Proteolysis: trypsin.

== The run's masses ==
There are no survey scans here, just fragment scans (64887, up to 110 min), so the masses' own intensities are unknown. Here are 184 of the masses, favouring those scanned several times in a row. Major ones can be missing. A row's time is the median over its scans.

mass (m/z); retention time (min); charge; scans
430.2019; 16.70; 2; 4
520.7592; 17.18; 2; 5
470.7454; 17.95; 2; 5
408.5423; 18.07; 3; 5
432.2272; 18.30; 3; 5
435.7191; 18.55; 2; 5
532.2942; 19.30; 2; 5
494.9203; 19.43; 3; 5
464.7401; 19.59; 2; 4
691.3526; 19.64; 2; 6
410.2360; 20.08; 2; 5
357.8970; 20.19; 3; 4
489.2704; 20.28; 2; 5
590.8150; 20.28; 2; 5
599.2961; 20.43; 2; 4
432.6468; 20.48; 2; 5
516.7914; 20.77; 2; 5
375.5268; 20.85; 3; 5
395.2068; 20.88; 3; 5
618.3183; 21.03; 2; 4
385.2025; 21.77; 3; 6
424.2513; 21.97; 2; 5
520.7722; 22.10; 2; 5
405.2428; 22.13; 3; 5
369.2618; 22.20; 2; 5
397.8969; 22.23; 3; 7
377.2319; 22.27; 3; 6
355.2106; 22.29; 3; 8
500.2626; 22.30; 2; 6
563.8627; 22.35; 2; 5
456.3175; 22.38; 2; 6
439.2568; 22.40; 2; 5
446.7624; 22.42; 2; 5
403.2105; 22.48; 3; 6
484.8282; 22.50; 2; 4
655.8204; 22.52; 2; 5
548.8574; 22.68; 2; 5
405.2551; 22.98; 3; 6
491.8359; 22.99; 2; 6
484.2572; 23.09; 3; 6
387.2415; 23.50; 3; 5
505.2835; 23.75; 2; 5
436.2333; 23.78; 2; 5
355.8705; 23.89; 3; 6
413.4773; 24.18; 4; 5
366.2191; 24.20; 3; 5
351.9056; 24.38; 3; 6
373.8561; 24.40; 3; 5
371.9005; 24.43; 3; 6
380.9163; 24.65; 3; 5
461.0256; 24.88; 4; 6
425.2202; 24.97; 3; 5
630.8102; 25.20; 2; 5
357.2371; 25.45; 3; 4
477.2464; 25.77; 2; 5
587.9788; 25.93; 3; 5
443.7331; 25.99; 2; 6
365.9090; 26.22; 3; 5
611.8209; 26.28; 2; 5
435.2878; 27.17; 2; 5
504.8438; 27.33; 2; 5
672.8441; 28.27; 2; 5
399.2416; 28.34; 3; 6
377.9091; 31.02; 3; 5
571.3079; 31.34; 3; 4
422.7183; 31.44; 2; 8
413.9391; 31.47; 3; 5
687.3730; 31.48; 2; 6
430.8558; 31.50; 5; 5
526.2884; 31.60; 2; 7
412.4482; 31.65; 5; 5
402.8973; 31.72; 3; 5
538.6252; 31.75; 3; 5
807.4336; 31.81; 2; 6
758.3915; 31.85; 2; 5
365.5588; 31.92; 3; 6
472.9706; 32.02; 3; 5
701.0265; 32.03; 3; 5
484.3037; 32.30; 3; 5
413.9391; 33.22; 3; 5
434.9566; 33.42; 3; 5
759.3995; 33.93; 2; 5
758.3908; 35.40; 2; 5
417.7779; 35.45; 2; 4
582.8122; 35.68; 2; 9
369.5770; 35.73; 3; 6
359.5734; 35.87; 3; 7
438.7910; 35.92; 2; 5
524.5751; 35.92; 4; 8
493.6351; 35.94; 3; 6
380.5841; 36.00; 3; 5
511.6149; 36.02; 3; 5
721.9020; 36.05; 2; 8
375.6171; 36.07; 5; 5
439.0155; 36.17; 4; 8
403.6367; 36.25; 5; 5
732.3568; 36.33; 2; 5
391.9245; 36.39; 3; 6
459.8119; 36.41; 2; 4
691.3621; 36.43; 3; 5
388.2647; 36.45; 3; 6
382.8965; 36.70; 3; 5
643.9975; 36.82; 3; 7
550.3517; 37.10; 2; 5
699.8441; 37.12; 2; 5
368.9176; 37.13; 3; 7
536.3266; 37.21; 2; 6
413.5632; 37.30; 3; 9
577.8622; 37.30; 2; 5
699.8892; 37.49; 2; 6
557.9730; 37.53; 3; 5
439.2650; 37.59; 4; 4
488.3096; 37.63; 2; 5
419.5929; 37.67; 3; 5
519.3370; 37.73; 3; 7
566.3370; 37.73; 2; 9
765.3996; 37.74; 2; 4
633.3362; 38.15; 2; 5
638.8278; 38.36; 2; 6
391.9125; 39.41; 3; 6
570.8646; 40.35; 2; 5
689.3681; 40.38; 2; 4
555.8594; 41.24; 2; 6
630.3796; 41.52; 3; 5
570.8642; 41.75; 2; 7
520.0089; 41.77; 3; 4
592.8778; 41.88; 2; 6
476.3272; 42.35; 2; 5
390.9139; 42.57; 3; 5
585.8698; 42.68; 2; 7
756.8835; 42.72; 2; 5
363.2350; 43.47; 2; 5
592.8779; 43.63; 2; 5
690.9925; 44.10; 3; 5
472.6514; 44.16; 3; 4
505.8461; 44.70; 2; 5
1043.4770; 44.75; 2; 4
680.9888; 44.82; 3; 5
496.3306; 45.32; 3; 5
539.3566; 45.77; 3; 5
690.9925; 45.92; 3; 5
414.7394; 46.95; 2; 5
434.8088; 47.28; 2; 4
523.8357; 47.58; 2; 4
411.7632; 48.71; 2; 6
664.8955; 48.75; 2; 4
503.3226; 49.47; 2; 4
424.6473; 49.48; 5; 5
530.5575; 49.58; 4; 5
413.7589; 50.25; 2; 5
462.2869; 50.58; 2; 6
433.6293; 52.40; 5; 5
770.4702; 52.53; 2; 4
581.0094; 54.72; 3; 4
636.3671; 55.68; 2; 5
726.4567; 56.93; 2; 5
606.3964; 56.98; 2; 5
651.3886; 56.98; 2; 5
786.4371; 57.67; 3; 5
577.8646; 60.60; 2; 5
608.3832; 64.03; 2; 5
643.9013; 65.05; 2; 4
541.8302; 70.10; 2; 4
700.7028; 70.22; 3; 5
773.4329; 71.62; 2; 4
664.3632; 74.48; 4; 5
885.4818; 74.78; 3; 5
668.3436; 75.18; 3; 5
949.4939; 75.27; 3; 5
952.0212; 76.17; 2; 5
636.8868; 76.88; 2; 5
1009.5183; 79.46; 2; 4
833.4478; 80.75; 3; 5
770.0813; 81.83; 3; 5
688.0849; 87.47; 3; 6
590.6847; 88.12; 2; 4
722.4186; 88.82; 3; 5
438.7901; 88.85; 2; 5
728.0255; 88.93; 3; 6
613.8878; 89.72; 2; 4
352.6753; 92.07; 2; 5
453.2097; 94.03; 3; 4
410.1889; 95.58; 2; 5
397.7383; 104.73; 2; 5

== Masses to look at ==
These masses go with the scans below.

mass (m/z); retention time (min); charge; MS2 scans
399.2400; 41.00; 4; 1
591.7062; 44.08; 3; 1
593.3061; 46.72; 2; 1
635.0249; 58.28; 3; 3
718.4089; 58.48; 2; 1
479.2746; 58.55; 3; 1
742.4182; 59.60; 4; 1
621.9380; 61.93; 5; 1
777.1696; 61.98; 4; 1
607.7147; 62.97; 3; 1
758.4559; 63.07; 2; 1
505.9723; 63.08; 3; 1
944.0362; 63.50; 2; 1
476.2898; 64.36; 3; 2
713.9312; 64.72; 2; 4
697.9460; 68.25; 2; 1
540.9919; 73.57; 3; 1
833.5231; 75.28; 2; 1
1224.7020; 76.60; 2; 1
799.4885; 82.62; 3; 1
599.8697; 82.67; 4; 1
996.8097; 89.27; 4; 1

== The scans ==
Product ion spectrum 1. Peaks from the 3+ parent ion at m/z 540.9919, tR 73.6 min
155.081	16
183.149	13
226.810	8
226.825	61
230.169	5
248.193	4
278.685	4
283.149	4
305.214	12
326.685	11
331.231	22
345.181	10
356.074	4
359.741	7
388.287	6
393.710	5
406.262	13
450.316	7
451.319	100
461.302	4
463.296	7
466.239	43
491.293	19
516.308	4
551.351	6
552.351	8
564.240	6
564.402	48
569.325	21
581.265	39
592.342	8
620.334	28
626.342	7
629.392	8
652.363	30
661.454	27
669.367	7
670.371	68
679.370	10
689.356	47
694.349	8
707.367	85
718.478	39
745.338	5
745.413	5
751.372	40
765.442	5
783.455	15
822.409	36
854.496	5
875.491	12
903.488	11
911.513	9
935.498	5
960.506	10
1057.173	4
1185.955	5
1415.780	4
Putative peptide: [TMTpro]-WESPVGPIK[TMTpro]
Match confidence: confident
Marked peaks:
y1	451.32
y2	564.40
y3	661.45
y3^2+	331.23
y4	718.48
y4^2+	359.74
b1	491.29
b2	620.33
b3	707.37
b5	903.49
b6	960.51
b3-18	689.36
a1	463.30
a2	592.34
a3	679.37
a5	875.49
GP internal	155.08
cleaved tag	305.21

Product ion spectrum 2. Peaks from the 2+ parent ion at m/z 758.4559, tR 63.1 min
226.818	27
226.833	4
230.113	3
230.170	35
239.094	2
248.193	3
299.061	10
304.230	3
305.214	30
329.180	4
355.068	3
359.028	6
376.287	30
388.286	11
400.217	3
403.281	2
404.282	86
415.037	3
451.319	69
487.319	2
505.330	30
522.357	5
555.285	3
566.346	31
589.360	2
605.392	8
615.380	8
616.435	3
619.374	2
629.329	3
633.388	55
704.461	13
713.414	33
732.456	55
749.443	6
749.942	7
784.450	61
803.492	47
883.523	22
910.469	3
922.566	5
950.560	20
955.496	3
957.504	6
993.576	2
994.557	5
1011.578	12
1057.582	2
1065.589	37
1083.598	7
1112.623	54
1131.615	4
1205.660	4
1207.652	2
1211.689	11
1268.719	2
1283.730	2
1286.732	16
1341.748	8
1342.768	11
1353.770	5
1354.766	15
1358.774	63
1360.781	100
Putative peptide: [TMTpro]-VTQVAFDK[TMTpro]
Match confidence: confident
Marked peaks:
y1	451.32
y2	566.35
y3	713.41
y4	784.45
y5	883.52
y6	1011.58
y7	1112.62
b1	404.28
b2	505.33
b3	633.39
b4	732.46
b5	803.49
b6	950.56
b7	1065.59
y6-18	993.58
y6-17	994.56
b2-18	487.32
b3-18	615.38
a1	376.29
a3	605.39
a4	704.46
a6	922.57
precursor-18^2+	749.44
precursor-17^2+	749.94
TQ internal	230.11
TQV internal	329.18
TQVA internal	400.22
cleaved tag	305.21

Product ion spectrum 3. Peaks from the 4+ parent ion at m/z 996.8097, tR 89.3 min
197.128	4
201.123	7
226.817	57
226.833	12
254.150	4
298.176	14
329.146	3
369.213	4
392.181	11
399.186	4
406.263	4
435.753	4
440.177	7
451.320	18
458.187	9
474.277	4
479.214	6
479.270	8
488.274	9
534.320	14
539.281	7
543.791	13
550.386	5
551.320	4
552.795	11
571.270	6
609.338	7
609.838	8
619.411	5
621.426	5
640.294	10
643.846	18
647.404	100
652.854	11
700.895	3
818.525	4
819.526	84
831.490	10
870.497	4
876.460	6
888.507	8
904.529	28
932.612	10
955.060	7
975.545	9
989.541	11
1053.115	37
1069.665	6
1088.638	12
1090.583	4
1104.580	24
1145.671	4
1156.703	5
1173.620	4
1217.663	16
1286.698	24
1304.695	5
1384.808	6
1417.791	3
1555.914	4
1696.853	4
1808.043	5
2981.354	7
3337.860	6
Putative peptide: [TMTpro]-TQLPSGSELSLYDIAPVTPGVAVDLSHIPTAVK[TMTpro]
Match confidence: confident
Marked peaks:
y1	451.32
y2	550.39
y3	621.43
y5	819.53
y6	932.61
y7	1069.67
y8	1156.70
y10	1384.81
y15	1808.04
y15^2+	904.53
y16^2+	955.06
y18^2+	1053.12
y19^2+	1088.64
y30	3337.86
b1	406.26
b2	534.32
b3	647.40
b5	831.49
b6	888.51
b7	975.55
b8	1104.58
b9	1217.66
b10	1304.70
b11	1417.79
b6-18	870.50
b10-18	1286.70
a3	619.41
PV internal	197.13
LS internal	201.12
PGV internal	254.15
LPS internal	298.18
PSGS internal	329.15
APVT internal	369.21
LYD internal	392.18
PSGSE internal	458.19
SLYD internal	479.21
PGVAVD internal	539.28
PVTPGV internal	551.32
PSGSEL internal	571.27

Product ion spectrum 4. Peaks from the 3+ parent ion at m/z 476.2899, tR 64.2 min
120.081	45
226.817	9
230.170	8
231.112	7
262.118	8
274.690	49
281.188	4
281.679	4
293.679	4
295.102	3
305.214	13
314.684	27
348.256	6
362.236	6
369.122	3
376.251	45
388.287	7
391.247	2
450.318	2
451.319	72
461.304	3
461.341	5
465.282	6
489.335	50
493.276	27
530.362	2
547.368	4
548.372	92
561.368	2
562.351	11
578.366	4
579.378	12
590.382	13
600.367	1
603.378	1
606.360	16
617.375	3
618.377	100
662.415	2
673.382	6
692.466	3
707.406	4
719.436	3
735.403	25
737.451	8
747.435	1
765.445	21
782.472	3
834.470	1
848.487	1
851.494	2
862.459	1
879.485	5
Putative peptide: [TMTpro]-ALEFNPK[TMTpro]
Match confidence: confident
Marked peaks:
y1	451.32
y2	548.37
y2^2+	274.69
y3	662.42
b1	376.25
b2	489.34
b3	618.38
b4	765.45
b5	879.49
y2-18	530.36
b3-18	600.37
b4-18	747.44
b5-17	862.46
a1	348.26
a2	461.34
a3	590.38
a4	737.45
a5	851.49
FN internal	262.12
F immonium	120.08
cleaved tag	305.21

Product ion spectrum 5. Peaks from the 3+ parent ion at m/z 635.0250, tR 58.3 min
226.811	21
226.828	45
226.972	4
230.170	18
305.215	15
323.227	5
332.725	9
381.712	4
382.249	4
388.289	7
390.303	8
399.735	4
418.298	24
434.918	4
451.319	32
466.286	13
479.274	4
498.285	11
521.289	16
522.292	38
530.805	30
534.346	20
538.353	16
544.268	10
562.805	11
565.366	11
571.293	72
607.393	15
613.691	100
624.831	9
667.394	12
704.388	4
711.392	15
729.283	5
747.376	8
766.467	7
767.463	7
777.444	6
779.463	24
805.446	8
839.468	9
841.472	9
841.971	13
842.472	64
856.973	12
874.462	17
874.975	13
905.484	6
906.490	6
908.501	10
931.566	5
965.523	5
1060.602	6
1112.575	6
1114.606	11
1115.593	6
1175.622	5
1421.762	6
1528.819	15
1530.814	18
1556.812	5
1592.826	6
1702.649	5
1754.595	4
Putative peptide: [TMTpro]-IFVDEGPSM[Oxidation]K[TMTpro]R
Match confidence: fairly confident
Marked peaks:
y6^2+	498.29
y7^2+	562.81
b1	418.30
b2	565.37
b4	779.46
b5	908.50
b6	965.52
y6-64	931.57
y6-64^2+	466.29
y7-64	1060.60
y7-64^2+	530.81
y10-64	1421.76
a1	390.30
precursor-64^3+	613.69
cleaved tag	305.22

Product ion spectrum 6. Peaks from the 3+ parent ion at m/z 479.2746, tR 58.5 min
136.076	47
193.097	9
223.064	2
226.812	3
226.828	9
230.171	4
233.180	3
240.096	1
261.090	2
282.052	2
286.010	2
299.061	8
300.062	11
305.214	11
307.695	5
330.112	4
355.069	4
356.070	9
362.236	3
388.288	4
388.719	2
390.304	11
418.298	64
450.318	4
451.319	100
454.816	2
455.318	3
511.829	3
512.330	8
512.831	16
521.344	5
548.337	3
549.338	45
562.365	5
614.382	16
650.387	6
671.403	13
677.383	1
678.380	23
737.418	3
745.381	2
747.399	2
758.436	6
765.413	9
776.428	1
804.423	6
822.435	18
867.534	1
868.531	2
Putative peptide: [TMTpro]-LMESGYK[TMTpro]
Match confidence: confident
Marked peaks:
y1	451.32
y2	614.38
y2^2+	307.70
y3	671.40
y4	758.44
b1	418.30
b2	549.34
b3	678.38
b4	765.41
b5	822.44
b4-18	747.40
b5-18	804.42
a1	390.30
a2	521.34
a3	650.39
a4	737.42
ME internal	261.09
Y immonium	136.08
cleaved tag	305.21

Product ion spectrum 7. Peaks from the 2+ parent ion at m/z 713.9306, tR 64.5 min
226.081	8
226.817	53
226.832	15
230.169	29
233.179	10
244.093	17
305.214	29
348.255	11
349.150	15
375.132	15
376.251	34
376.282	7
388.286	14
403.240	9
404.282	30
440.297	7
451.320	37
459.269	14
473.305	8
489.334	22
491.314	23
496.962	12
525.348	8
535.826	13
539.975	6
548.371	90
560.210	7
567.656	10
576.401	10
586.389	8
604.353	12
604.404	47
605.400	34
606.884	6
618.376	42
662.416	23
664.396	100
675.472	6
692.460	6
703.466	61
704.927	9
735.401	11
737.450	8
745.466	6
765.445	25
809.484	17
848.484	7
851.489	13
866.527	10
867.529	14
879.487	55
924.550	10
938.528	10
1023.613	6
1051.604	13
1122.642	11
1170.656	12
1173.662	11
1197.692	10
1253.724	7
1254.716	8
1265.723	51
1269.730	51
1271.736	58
The same neutral mass as scan 4, in a different charge state and at about the same time. Recurring here: that scan's b1, b2, b3, b4, b5, y1, y2 and y3.
Putative peptide: [TMTpro]-ALEFNPK[TMTpro]
Match confidence: confident
Marked peaks:
y1	451.32
y2	548.37
y3	662.42
y4	809.48
y5	938.53
y6	1051.60
b1	376.25
b2	489.33
b3	618.38
b4	765.45
b5	879.49
a1	348.26
a4	737.45
a5	851.49
precursor-18^2+	704.93
cleaved tag	305.21

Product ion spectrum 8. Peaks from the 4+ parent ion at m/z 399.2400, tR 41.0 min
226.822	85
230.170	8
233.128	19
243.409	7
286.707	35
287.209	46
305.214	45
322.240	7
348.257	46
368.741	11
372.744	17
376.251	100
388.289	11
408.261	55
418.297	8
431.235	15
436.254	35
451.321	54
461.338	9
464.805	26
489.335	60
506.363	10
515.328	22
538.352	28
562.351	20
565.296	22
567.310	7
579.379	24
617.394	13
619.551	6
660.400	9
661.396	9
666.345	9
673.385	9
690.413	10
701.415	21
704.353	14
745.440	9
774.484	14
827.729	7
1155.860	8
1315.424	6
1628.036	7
Putative peptide: [TMTpro]-METIAK[TMTpro]HR
Match confidence: confident
Marked peaks:
y3^2+	372.74
y4^2+	408.26
y5^2+	464.81
y6^2+	515.33
b1	436.25
b2	565.30
b3	666.35
b7-18^2+	701.42
cleaved tag	305.21

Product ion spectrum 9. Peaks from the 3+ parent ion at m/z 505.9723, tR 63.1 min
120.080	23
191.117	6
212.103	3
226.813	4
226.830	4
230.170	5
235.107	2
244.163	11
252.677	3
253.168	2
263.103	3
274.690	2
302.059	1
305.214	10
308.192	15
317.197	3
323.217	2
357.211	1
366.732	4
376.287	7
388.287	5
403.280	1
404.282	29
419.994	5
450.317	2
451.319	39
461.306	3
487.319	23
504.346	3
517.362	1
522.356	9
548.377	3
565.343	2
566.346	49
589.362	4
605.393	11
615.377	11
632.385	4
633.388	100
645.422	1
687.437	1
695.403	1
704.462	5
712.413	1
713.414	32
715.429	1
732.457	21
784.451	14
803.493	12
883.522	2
Same neutral mass as scan 2, at another charge and at about the same time. Recurring here: that scan's b3, b4, b5, y1, y2, y3, y4 and y5.
Putative peptide: [TMTpro]-VTQVAFDK[TMTpro]
Match confidence: confident
Marked peaks:
y1	451.32
y2	566.35
y3	713.41
y3^2+	357.21
y4	784.45
y5	883.52
b1	404.28
b3	633.39
b4	732.46
b5	803.49
y3-18	695.40
b2-18	487.32
b3-18	615.38
b4-17	715.43
a1	376.29
a3	605.39
a4	704.46
FD-28 internal	235.11
FD internal	263.10
F immonium	120.08
cleaved tag	305.21

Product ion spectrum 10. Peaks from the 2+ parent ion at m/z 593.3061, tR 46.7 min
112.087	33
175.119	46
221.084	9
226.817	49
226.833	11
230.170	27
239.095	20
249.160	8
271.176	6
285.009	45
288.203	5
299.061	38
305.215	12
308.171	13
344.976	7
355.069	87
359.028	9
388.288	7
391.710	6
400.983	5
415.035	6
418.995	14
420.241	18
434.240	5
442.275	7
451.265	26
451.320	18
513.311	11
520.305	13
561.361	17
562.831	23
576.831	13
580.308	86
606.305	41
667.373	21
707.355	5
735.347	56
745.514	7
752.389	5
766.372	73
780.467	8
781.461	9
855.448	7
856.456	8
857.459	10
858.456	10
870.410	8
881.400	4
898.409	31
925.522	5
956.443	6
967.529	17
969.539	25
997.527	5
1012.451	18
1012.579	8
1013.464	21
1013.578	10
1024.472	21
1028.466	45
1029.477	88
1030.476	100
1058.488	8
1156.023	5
Putative peptide: [TMTpro]-DADEYLR
Match confidence: confident
Marked peaks:
y1	175.12
y2	288.20
y3	451.27
y4	580.31
y6	766.37
b1	420.24
b3	606.31
b4	735.35
b5	898.41
y2-17	271.18
y3-17	434.24
a4	707.36
a5	870.41
R-17 immonium	112.09
cleaved tag	305.22

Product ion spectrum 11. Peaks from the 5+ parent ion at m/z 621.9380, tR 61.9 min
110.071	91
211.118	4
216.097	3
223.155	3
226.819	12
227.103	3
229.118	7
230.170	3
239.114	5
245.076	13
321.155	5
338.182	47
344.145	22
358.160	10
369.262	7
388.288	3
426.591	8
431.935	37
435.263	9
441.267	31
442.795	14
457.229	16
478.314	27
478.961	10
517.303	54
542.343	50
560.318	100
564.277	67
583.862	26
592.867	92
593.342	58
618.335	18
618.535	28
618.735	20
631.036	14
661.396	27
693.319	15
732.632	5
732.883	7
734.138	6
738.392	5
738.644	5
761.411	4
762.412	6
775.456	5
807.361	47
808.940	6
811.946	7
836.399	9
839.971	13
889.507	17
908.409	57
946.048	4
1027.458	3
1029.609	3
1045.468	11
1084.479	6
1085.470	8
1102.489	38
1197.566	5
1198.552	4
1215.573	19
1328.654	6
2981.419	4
Putative peptide: [TMTpro]-K[TMTpro]FAQTHIDEVIIGHTNEPEYR
Match confidence: confident
Marked peaks:
y2	338.18
y4	564.28
y5	693.32
y6	807.36
y7	908.41
y8	1045.47
y9	1102.49
y10	1215.57
y11	1328.65
y14^2+	836.40
b1^2+	369.26
b2^2+	442.80
b3^2+	478.31
b4^2+	542.34
b5^2+	592.87
b6^2+	661.40
b6^3+	441.27
b7^3+	478.96
b8^2+	775.46
b8^3+	517.30
b9^2+	839.97
b9^3+	560.32
b10^2+	889.51
b10^3+	593.34
b11^2+	946.05
b11^3+	631.04
y2-17	321.16
y8-18	1027.46
y9-18	1084.48
y9-17	1085.47
y10-18	1197.57
y10-17	1198.55
b5-18^2+	583.86
precursor-18^5+	618.34
precursor-17^5+	618.54
TH-28 internal	211.12
TN internal	216.10
EP internal	227.10
ID internal	229.12
TH internal	239.11
DE internal	245.08
DEV internal	344.15
IDE internal	358.16
IDEV internal	457.23
H immonium	110.07
precursor-17^5+ iso1	618.74

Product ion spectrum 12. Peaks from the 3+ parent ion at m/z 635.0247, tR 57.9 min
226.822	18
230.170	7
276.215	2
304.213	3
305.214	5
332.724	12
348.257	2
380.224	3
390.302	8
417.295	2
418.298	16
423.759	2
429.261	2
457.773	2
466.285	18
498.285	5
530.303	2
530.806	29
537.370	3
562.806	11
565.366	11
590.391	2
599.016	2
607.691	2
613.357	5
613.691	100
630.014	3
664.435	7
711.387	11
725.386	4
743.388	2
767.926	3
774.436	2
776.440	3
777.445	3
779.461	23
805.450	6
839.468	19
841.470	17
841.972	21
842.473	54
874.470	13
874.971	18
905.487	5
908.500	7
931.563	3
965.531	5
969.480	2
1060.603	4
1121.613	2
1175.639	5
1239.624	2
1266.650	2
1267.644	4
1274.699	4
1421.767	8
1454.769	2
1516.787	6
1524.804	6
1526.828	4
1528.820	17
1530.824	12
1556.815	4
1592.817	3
Same precursor as scan 5 and at about the same time. Shared peaks include scan 5's b1, b2, b4, b5, b6, y6^2+ and y7^2+.
Putative peptide: [TMTpro]-IFVDEGPSM[Oxidation]K[TMTpro]R
Match confidence: confident
Marked peaks:
y2^2+	304.21
y6^2+	498.29
y7^2+	562.81
y8	1239.62
y10^2+	743.39
b1	418.30
b2	565.37
b3	664.44
b4	779.46
b5	908.50
b6	965.53
y2-17	590.39
y6-64	931.56
y6-64^2+	466.29
y7-64	1060.60
y7-64^2+	530.81
y8-64	1175.64
y9-64	1274.70
y10-64	1421.77
y10-64^2+	711.39
a1	390.30
a2	537.37
precursor-64^3+	613.69
cleaved tag	305.21

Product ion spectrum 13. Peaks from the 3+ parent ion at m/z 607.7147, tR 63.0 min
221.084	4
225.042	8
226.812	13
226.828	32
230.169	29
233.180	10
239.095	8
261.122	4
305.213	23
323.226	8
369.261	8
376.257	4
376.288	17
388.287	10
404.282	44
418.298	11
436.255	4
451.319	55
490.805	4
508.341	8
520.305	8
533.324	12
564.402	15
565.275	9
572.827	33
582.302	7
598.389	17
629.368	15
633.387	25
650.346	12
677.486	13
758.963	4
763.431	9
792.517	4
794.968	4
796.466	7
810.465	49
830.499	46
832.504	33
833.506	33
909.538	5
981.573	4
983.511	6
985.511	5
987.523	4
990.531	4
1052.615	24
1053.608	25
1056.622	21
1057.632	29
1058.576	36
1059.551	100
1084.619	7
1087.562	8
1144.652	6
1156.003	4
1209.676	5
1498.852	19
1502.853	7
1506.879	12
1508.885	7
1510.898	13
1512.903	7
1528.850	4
Putative peptide: [TMTpro]-K[TMTpro]YEDLIK[TMTpro]
Match confidence: confident
Marked peaks:
y1	451.32
y2	564.40
y3	677.49
y4	792.52
y6	1084.62
b1^2+	369.26
b4	1144.65
b4^2+	572.83
b5^2+	629.37
cleaved tag	305.21

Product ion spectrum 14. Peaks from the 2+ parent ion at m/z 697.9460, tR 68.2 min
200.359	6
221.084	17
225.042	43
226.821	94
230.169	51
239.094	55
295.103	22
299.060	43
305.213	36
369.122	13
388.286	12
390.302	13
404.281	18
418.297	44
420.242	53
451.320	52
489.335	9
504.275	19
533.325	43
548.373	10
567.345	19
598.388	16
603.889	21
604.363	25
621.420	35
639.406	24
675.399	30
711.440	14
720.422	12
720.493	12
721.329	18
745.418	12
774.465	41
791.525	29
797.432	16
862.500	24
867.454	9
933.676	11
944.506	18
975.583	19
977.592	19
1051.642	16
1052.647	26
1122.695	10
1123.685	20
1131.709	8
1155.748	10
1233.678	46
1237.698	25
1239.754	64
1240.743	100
Putative peptide: [TMTpro]-IADAVK[TMTpro]AV
Match confidence: fairly confident
Marked peaks:
y3	621.42
y4	720.49
y5	791.53
y7	977.59
b1	418.30
b2	489.34
b3	604.36
b4	675.40
b5	774.47
b6^2+	603.89
b7^2+	639.41
a1	390.30
cleaved tag	305.21

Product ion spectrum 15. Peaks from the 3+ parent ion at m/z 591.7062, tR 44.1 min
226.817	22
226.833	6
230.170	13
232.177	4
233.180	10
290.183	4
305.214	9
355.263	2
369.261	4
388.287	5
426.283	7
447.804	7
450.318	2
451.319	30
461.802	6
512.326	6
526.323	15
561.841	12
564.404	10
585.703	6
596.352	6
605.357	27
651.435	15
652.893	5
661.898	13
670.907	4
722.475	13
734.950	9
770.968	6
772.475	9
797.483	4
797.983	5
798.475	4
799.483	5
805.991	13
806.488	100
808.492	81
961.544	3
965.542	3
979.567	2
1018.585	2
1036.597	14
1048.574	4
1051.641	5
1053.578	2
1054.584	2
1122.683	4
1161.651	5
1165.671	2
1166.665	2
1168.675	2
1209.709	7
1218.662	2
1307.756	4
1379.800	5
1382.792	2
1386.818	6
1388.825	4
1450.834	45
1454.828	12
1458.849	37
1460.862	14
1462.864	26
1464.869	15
Putative peptide: [TMTpro]-K[TMTpro]GGAEASIK[TMTpro]
Match confidence: confident
Marked peaks:
y1	451.32
y2	564.40
y3	651.44
y4	722.48
y7	979.57
y8	1036.60
b1^2+	369.26
b3^2+	426.28
b4^2+	461.80
b5	1051.64
b5^2+	526.32
b6	1122.68
b6^2+	561.84
b7	1209.71
b7^2+	605.36
b8^2+	661.90
y8-18	1018.59
b7-18^2+	596.35
b8-18^2+	652.89
precursor-18^3+	585.70
cleaved tag	305.21

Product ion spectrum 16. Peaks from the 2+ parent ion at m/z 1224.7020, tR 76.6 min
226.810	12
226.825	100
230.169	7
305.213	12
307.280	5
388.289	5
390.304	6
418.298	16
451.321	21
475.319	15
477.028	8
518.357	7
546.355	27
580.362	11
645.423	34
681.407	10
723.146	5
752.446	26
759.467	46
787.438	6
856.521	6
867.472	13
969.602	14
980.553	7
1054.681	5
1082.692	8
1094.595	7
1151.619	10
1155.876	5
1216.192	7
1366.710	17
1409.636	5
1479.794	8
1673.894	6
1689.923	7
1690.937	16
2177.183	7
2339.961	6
Putative peptide: [TMTpro]-IGAVNPILSQGNIDATEK[TMTpro]
Match confidence: confident
Marked peaks:
y1	451.32
y2	580.36
y3	681.41
y4	752.45
y5	867.47
y6	980.55
y7	1094.60
y8	1151.62
y10	1366.71
y11	1479.79
y13	1689.92
b1	418.30
b2	475.32
b3	546.36
b4	645.42
b5	759.47
b6	856.52
b7	969.60
b8	1082.69
a1	390.30
a3	518.36
precursor-17^2+	1216.19
cleaved tag	305.21

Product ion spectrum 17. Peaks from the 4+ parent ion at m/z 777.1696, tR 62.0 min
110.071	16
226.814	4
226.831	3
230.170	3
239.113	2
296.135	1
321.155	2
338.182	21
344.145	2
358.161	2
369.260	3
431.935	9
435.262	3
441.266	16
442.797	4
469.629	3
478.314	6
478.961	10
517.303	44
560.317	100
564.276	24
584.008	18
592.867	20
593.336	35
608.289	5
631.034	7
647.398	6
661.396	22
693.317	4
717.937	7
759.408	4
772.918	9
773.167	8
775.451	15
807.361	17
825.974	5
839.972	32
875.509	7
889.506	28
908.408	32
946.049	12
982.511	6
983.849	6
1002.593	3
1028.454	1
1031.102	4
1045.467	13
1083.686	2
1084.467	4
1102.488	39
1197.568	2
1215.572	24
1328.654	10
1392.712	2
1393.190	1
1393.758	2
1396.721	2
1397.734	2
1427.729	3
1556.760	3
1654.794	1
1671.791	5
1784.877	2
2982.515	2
The same neutral mass as scan 11, at another charge and at about the same time. Recurring here: scan 11's y4, y5, y6, y7, y8, y9, y10 and y11.
Putative peptide: [TMTpro]-K[TMTpro]FAQTHIDEVIIGHTNEPEYR
Match confidence: confident
Marked peaks:
y2	338.18
y4	564.28
y5	693.32
y6	807.36
y7	908.41
y8	1045.47
y9	1102.49
y10	1215.57
y10^2+	608.29
y11	1328.65
y12	1427.73
y13	1556.76
y14	1671.79
y15	1784.88
b1^2+	369.26
b2^2+	442.80
b3^2+	478.31
b4	1083.69
b5^2+	592.87
b6^2+	661.40
b6^3+	441.27
b7^2+	717.94
b7^3+	478.96
b8^2+	775.45
b8^3+	517.30
b9^2+	839.97
b9^3+	560.32
b10^2+	889.51
b10^3+	593.34
b11^2+	946.05
b11^3+	631.03
b12^2+	1002.59
b13^2+	1031.10
y2-17	321.16
y10-18	1197.57
precursor-17^4+	772.92
TH internal	239.11
GHT internal	296.14
DEV internal	344.15
IDE internal	358.16
H immonium	110.07
precursor-17^4+ iso1	773.17

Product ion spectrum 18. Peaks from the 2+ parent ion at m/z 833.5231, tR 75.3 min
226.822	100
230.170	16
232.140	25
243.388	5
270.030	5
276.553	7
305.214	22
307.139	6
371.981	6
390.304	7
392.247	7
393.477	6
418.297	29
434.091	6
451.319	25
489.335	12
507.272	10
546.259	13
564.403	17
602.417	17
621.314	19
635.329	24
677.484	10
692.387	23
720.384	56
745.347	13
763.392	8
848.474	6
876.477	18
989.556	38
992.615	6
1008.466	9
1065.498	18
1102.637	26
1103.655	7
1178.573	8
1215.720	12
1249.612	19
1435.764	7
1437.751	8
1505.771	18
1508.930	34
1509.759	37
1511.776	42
Putative peptide: [TMTpro]-SQDQLLLIK[TMTpro]
Match confidence: confident
Marked peaks:
y1	451.32
y2	564.40
y3	677.48
b1	392.25
b3	635.33
b4	763.39
b5	876.48
b6	989.56
b7	1102.64
b8	1215.72
a5	848.47
cleaved tag	305.21
Apparently also in the isolation window: [TMTpro]-LALGFSVEQADGR (2+), giving y2 232.14, b2 489.34, y5 546.26, b3 602.42, y9 1008.47, y10 1065.50, y11 1178.57, y12 1249.61, b11 1435.76

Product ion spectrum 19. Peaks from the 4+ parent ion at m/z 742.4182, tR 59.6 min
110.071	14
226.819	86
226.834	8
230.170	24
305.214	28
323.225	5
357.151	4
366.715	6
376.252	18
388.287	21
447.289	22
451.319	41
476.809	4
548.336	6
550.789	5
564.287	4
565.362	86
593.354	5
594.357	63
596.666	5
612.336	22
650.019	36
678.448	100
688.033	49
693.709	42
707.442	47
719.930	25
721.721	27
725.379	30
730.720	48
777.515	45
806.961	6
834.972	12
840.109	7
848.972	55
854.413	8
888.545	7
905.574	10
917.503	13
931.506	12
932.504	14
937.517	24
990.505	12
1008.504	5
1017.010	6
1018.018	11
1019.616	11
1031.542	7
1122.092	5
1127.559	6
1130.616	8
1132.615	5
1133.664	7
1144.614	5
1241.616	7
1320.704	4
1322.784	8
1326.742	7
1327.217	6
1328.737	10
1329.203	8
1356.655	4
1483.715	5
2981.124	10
Putative peptide: [TMTpro]-AAFIPSK[TMTpro]DEEHNNQVLNK[TMTpro]
Match confidence: confident
Marked peaks:
y1	451.32
y2	565.36
y3	678.45
y4	777.52
y5	905.57
y6	1019.62
y7	1133.66
y13^3+	721.72
y14^2+	1130.62
b1	376.25
b2	447.29
b3	594.36
b4	707.44
b8^2+	719.93
b10^2+	848.97
b11^2+	917.50
b12^3+	650.02
b13^2+	1031.54
b13^3+	688.03
b14^3+	730.72
y2-17	548.34
y5-17	888.55
y14-17^2+	1122.09
NNQ internal	357.15
PSK[TMTpro]DEE internal	990.51
H immonium	110.07
cleaved tag	305.21

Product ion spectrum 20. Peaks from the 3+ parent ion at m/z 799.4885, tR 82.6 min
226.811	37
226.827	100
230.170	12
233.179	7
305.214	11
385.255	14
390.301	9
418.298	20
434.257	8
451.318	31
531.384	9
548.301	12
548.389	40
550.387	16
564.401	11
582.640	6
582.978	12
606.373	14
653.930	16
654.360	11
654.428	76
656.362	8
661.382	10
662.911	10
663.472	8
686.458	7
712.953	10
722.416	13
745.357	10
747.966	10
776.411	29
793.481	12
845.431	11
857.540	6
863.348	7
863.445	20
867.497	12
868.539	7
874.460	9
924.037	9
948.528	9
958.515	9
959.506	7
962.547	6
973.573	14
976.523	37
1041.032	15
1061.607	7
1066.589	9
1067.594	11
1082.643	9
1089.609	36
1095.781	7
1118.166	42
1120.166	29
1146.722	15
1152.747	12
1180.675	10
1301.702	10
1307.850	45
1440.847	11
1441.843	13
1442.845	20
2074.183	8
Putative peptide: [TMTpro]-ENLDSLIPDK[TMTpro]LVK[TMTpro]
Match confidence: confident
Marked peaks:
y1	451.32
y2	550.39
y3	663.47
y4	1095.78
y4^2+	548.39
y6	1307.85
y6^2+	654.43
y10^2+	868.54
b1	434.26
b2	548.30
b3	661.38
b4	776.41
b5	863.45
b6	976.52
b7	1089.61
b9	1301.70
b10^2+	867.50
b11^2+	924.04
b12^2+	973.57
b5-18	845.43
b6-18	958.52
b6-17	959.51
a6	948.53
a7	1061.61
precursor-18^3+	793.48
PDK[TMTpro]LV internal	857.54
cleaved tag	305.21

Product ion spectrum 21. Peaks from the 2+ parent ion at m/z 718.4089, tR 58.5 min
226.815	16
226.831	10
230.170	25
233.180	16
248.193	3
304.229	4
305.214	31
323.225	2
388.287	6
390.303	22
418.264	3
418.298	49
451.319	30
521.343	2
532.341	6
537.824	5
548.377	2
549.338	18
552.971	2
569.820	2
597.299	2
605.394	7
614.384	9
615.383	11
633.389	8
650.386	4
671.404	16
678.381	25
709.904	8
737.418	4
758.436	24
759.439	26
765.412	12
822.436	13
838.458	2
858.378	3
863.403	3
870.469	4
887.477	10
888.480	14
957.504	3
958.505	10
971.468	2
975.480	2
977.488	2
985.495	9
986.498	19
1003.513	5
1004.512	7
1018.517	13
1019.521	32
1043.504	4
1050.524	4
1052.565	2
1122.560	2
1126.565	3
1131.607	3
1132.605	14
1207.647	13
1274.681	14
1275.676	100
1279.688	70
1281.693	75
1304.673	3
Same neutral mass as scan 6, in a different charge state and at about the same time. Recurring here: scan 6's b2, b3, b4, b5, y1, y2, y3 and y4.
Putative peptide: [TMTpro]-LMESGYK[TMTpro]
Match confidence: confident
Marked peaks:
y1	451.32
y2	614.38
y3	671.40
y4	758.44
y5	887.48
y6	1018.52
b1	418.30
b2	549.34
b3	678.38
b4	765.41
b5	822.44
b6	985.50
a1	390.30
a2	521.34
a3	650.39
a4	737.42
a6	957.50
cleaved tag	305.21

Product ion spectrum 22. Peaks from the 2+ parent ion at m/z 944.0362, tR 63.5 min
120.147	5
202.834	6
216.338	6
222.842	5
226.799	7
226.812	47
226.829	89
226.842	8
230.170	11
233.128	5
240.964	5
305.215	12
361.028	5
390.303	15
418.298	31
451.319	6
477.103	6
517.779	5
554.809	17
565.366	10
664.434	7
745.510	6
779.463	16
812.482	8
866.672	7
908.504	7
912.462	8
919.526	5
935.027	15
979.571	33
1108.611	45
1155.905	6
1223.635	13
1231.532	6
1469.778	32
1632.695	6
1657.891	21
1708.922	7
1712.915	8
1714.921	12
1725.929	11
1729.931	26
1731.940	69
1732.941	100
Relative to scan 12, the neutral mass is about 15.99 Da lighter. Shared peaks include scan 12's b1, b2, b3, b4 and b5. Shifted by that mass, divided by the ion's charge: that scan's y7^2+ to 554.81, y8 to 1223.64.
Putative peptide: [TMTpro]-IFVDEGPSMK[TMTpro]R
Match confidence: confident
Marked peaks:
y6	979.57
y7	1108.61
y7^2+	554.81
y8	1223.64
y10	1469.78
b1	418.30
b2	565.37
b3	664.43
b4	779.46
b5	908.50
a1	390.30
precursor-18^2+	935.03
cleaved tag	305.22

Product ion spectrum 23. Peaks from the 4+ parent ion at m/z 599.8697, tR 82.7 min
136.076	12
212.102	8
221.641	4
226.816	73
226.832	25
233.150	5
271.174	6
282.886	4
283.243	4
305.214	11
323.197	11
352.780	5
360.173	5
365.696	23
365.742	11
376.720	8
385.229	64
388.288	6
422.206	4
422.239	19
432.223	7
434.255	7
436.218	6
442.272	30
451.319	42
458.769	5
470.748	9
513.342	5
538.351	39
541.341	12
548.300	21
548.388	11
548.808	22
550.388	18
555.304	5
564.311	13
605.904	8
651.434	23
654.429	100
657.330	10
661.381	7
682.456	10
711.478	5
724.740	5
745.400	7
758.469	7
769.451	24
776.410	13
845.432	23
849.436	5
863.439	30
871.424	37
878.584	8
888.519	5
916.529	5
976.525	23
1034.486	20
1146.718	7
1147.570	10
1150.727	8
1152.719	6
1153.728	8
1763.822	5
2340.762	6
The same neutral mass as scan 20, in a different charge state and at about the same time. Shared peaks include that scan's b3, b4, b5, b6, y1, y2, y4^2+ and y6^2+.
Putative peptide: [TMTpro]-ENLDSLIPDK[TMTpro]LVK[TMTpro]
Match confidence: confident
Marked peaks:
y1	451.32
y2	550.39
y4^2+	548.39
y5^2+	605.90
y6^2+	654.43
b1	434.26
b2	548.30
b3	661.38
b4	776.41
b5	863.44
b6	976.53
b5-18	845.43
IPDK[TMTpro] internal	758.47
cleaved tag	305.21

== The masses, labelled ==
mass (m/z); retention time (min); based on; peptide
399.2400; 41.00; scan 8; [TMTpro]-METIAK[TMTpro]HR
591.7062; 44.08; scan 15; [TMTpro]-K[TMTpro]GGAEASIK[TMTpro]
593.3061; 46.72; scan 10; [TMTpro]-DADEYLR
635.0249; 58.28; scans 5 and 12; [TMTpro]-IFVDEGPSM[Oxidation]K[TMTpro]R
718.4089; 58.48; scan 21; [TMTpro]-LMESGYK[TMTpro]
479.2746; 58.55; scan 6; [TMTpro]-LMESGYK[TMTpro]
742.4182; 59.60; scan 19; [TMTpro]-AAFIPSK[TMTpro]DEEHNNQVLNK[TMTpro]
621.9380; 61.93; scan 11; [TMTpro]-K[TMTpro]FAQTHIDEVIIGHTNEPEYR
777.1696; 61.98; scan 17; [TMTpro]-K[TMTpro]FAQTHIDEVIIGHTNEPEYR
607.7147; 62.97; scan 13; [TMTpro]-K[TMTpro]YEDLIK[TMTpro]
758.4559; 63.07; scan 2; [TMTpro]-VTQVAFDK[TMTpro]
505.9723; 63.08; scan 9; [TMTpro]-VTQVAFDK[TMTpro]
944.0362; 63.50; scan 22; [TMTpro]-IFVDEGPSMK[TMTpro]R
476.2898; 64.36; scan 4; [TMTpro]-ALEFNPK[TMTpro]
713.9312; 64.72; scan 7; [TMTpro]-ALEFNPK[TMTpro]
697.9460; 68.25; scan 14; [TMTpro]-IADAVK[TMTpro]AV
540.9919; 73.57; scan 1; [TMTpro]-WESPVGPIK[TMTpro]
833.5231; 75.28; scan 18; [TMTpro]-SQDQLLLIK[TMTpro]
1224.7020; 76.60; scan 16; [TMTpro]-IGAVNPILSQGNIDATEK[TMTpro]
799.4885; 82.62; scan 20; [TMTpro]-ENLDSLIPDK[TMTpro]LVK[TMTpro]
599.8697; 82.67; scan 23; [TMTpro]-ENLDSLIPDK[TMTpro]LVK[TMTpro]
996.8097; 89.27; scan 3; [TMTpro]-TQLPSGSELSLYDIAPVTPGVAVDLSHIPTAVK[TMTpro]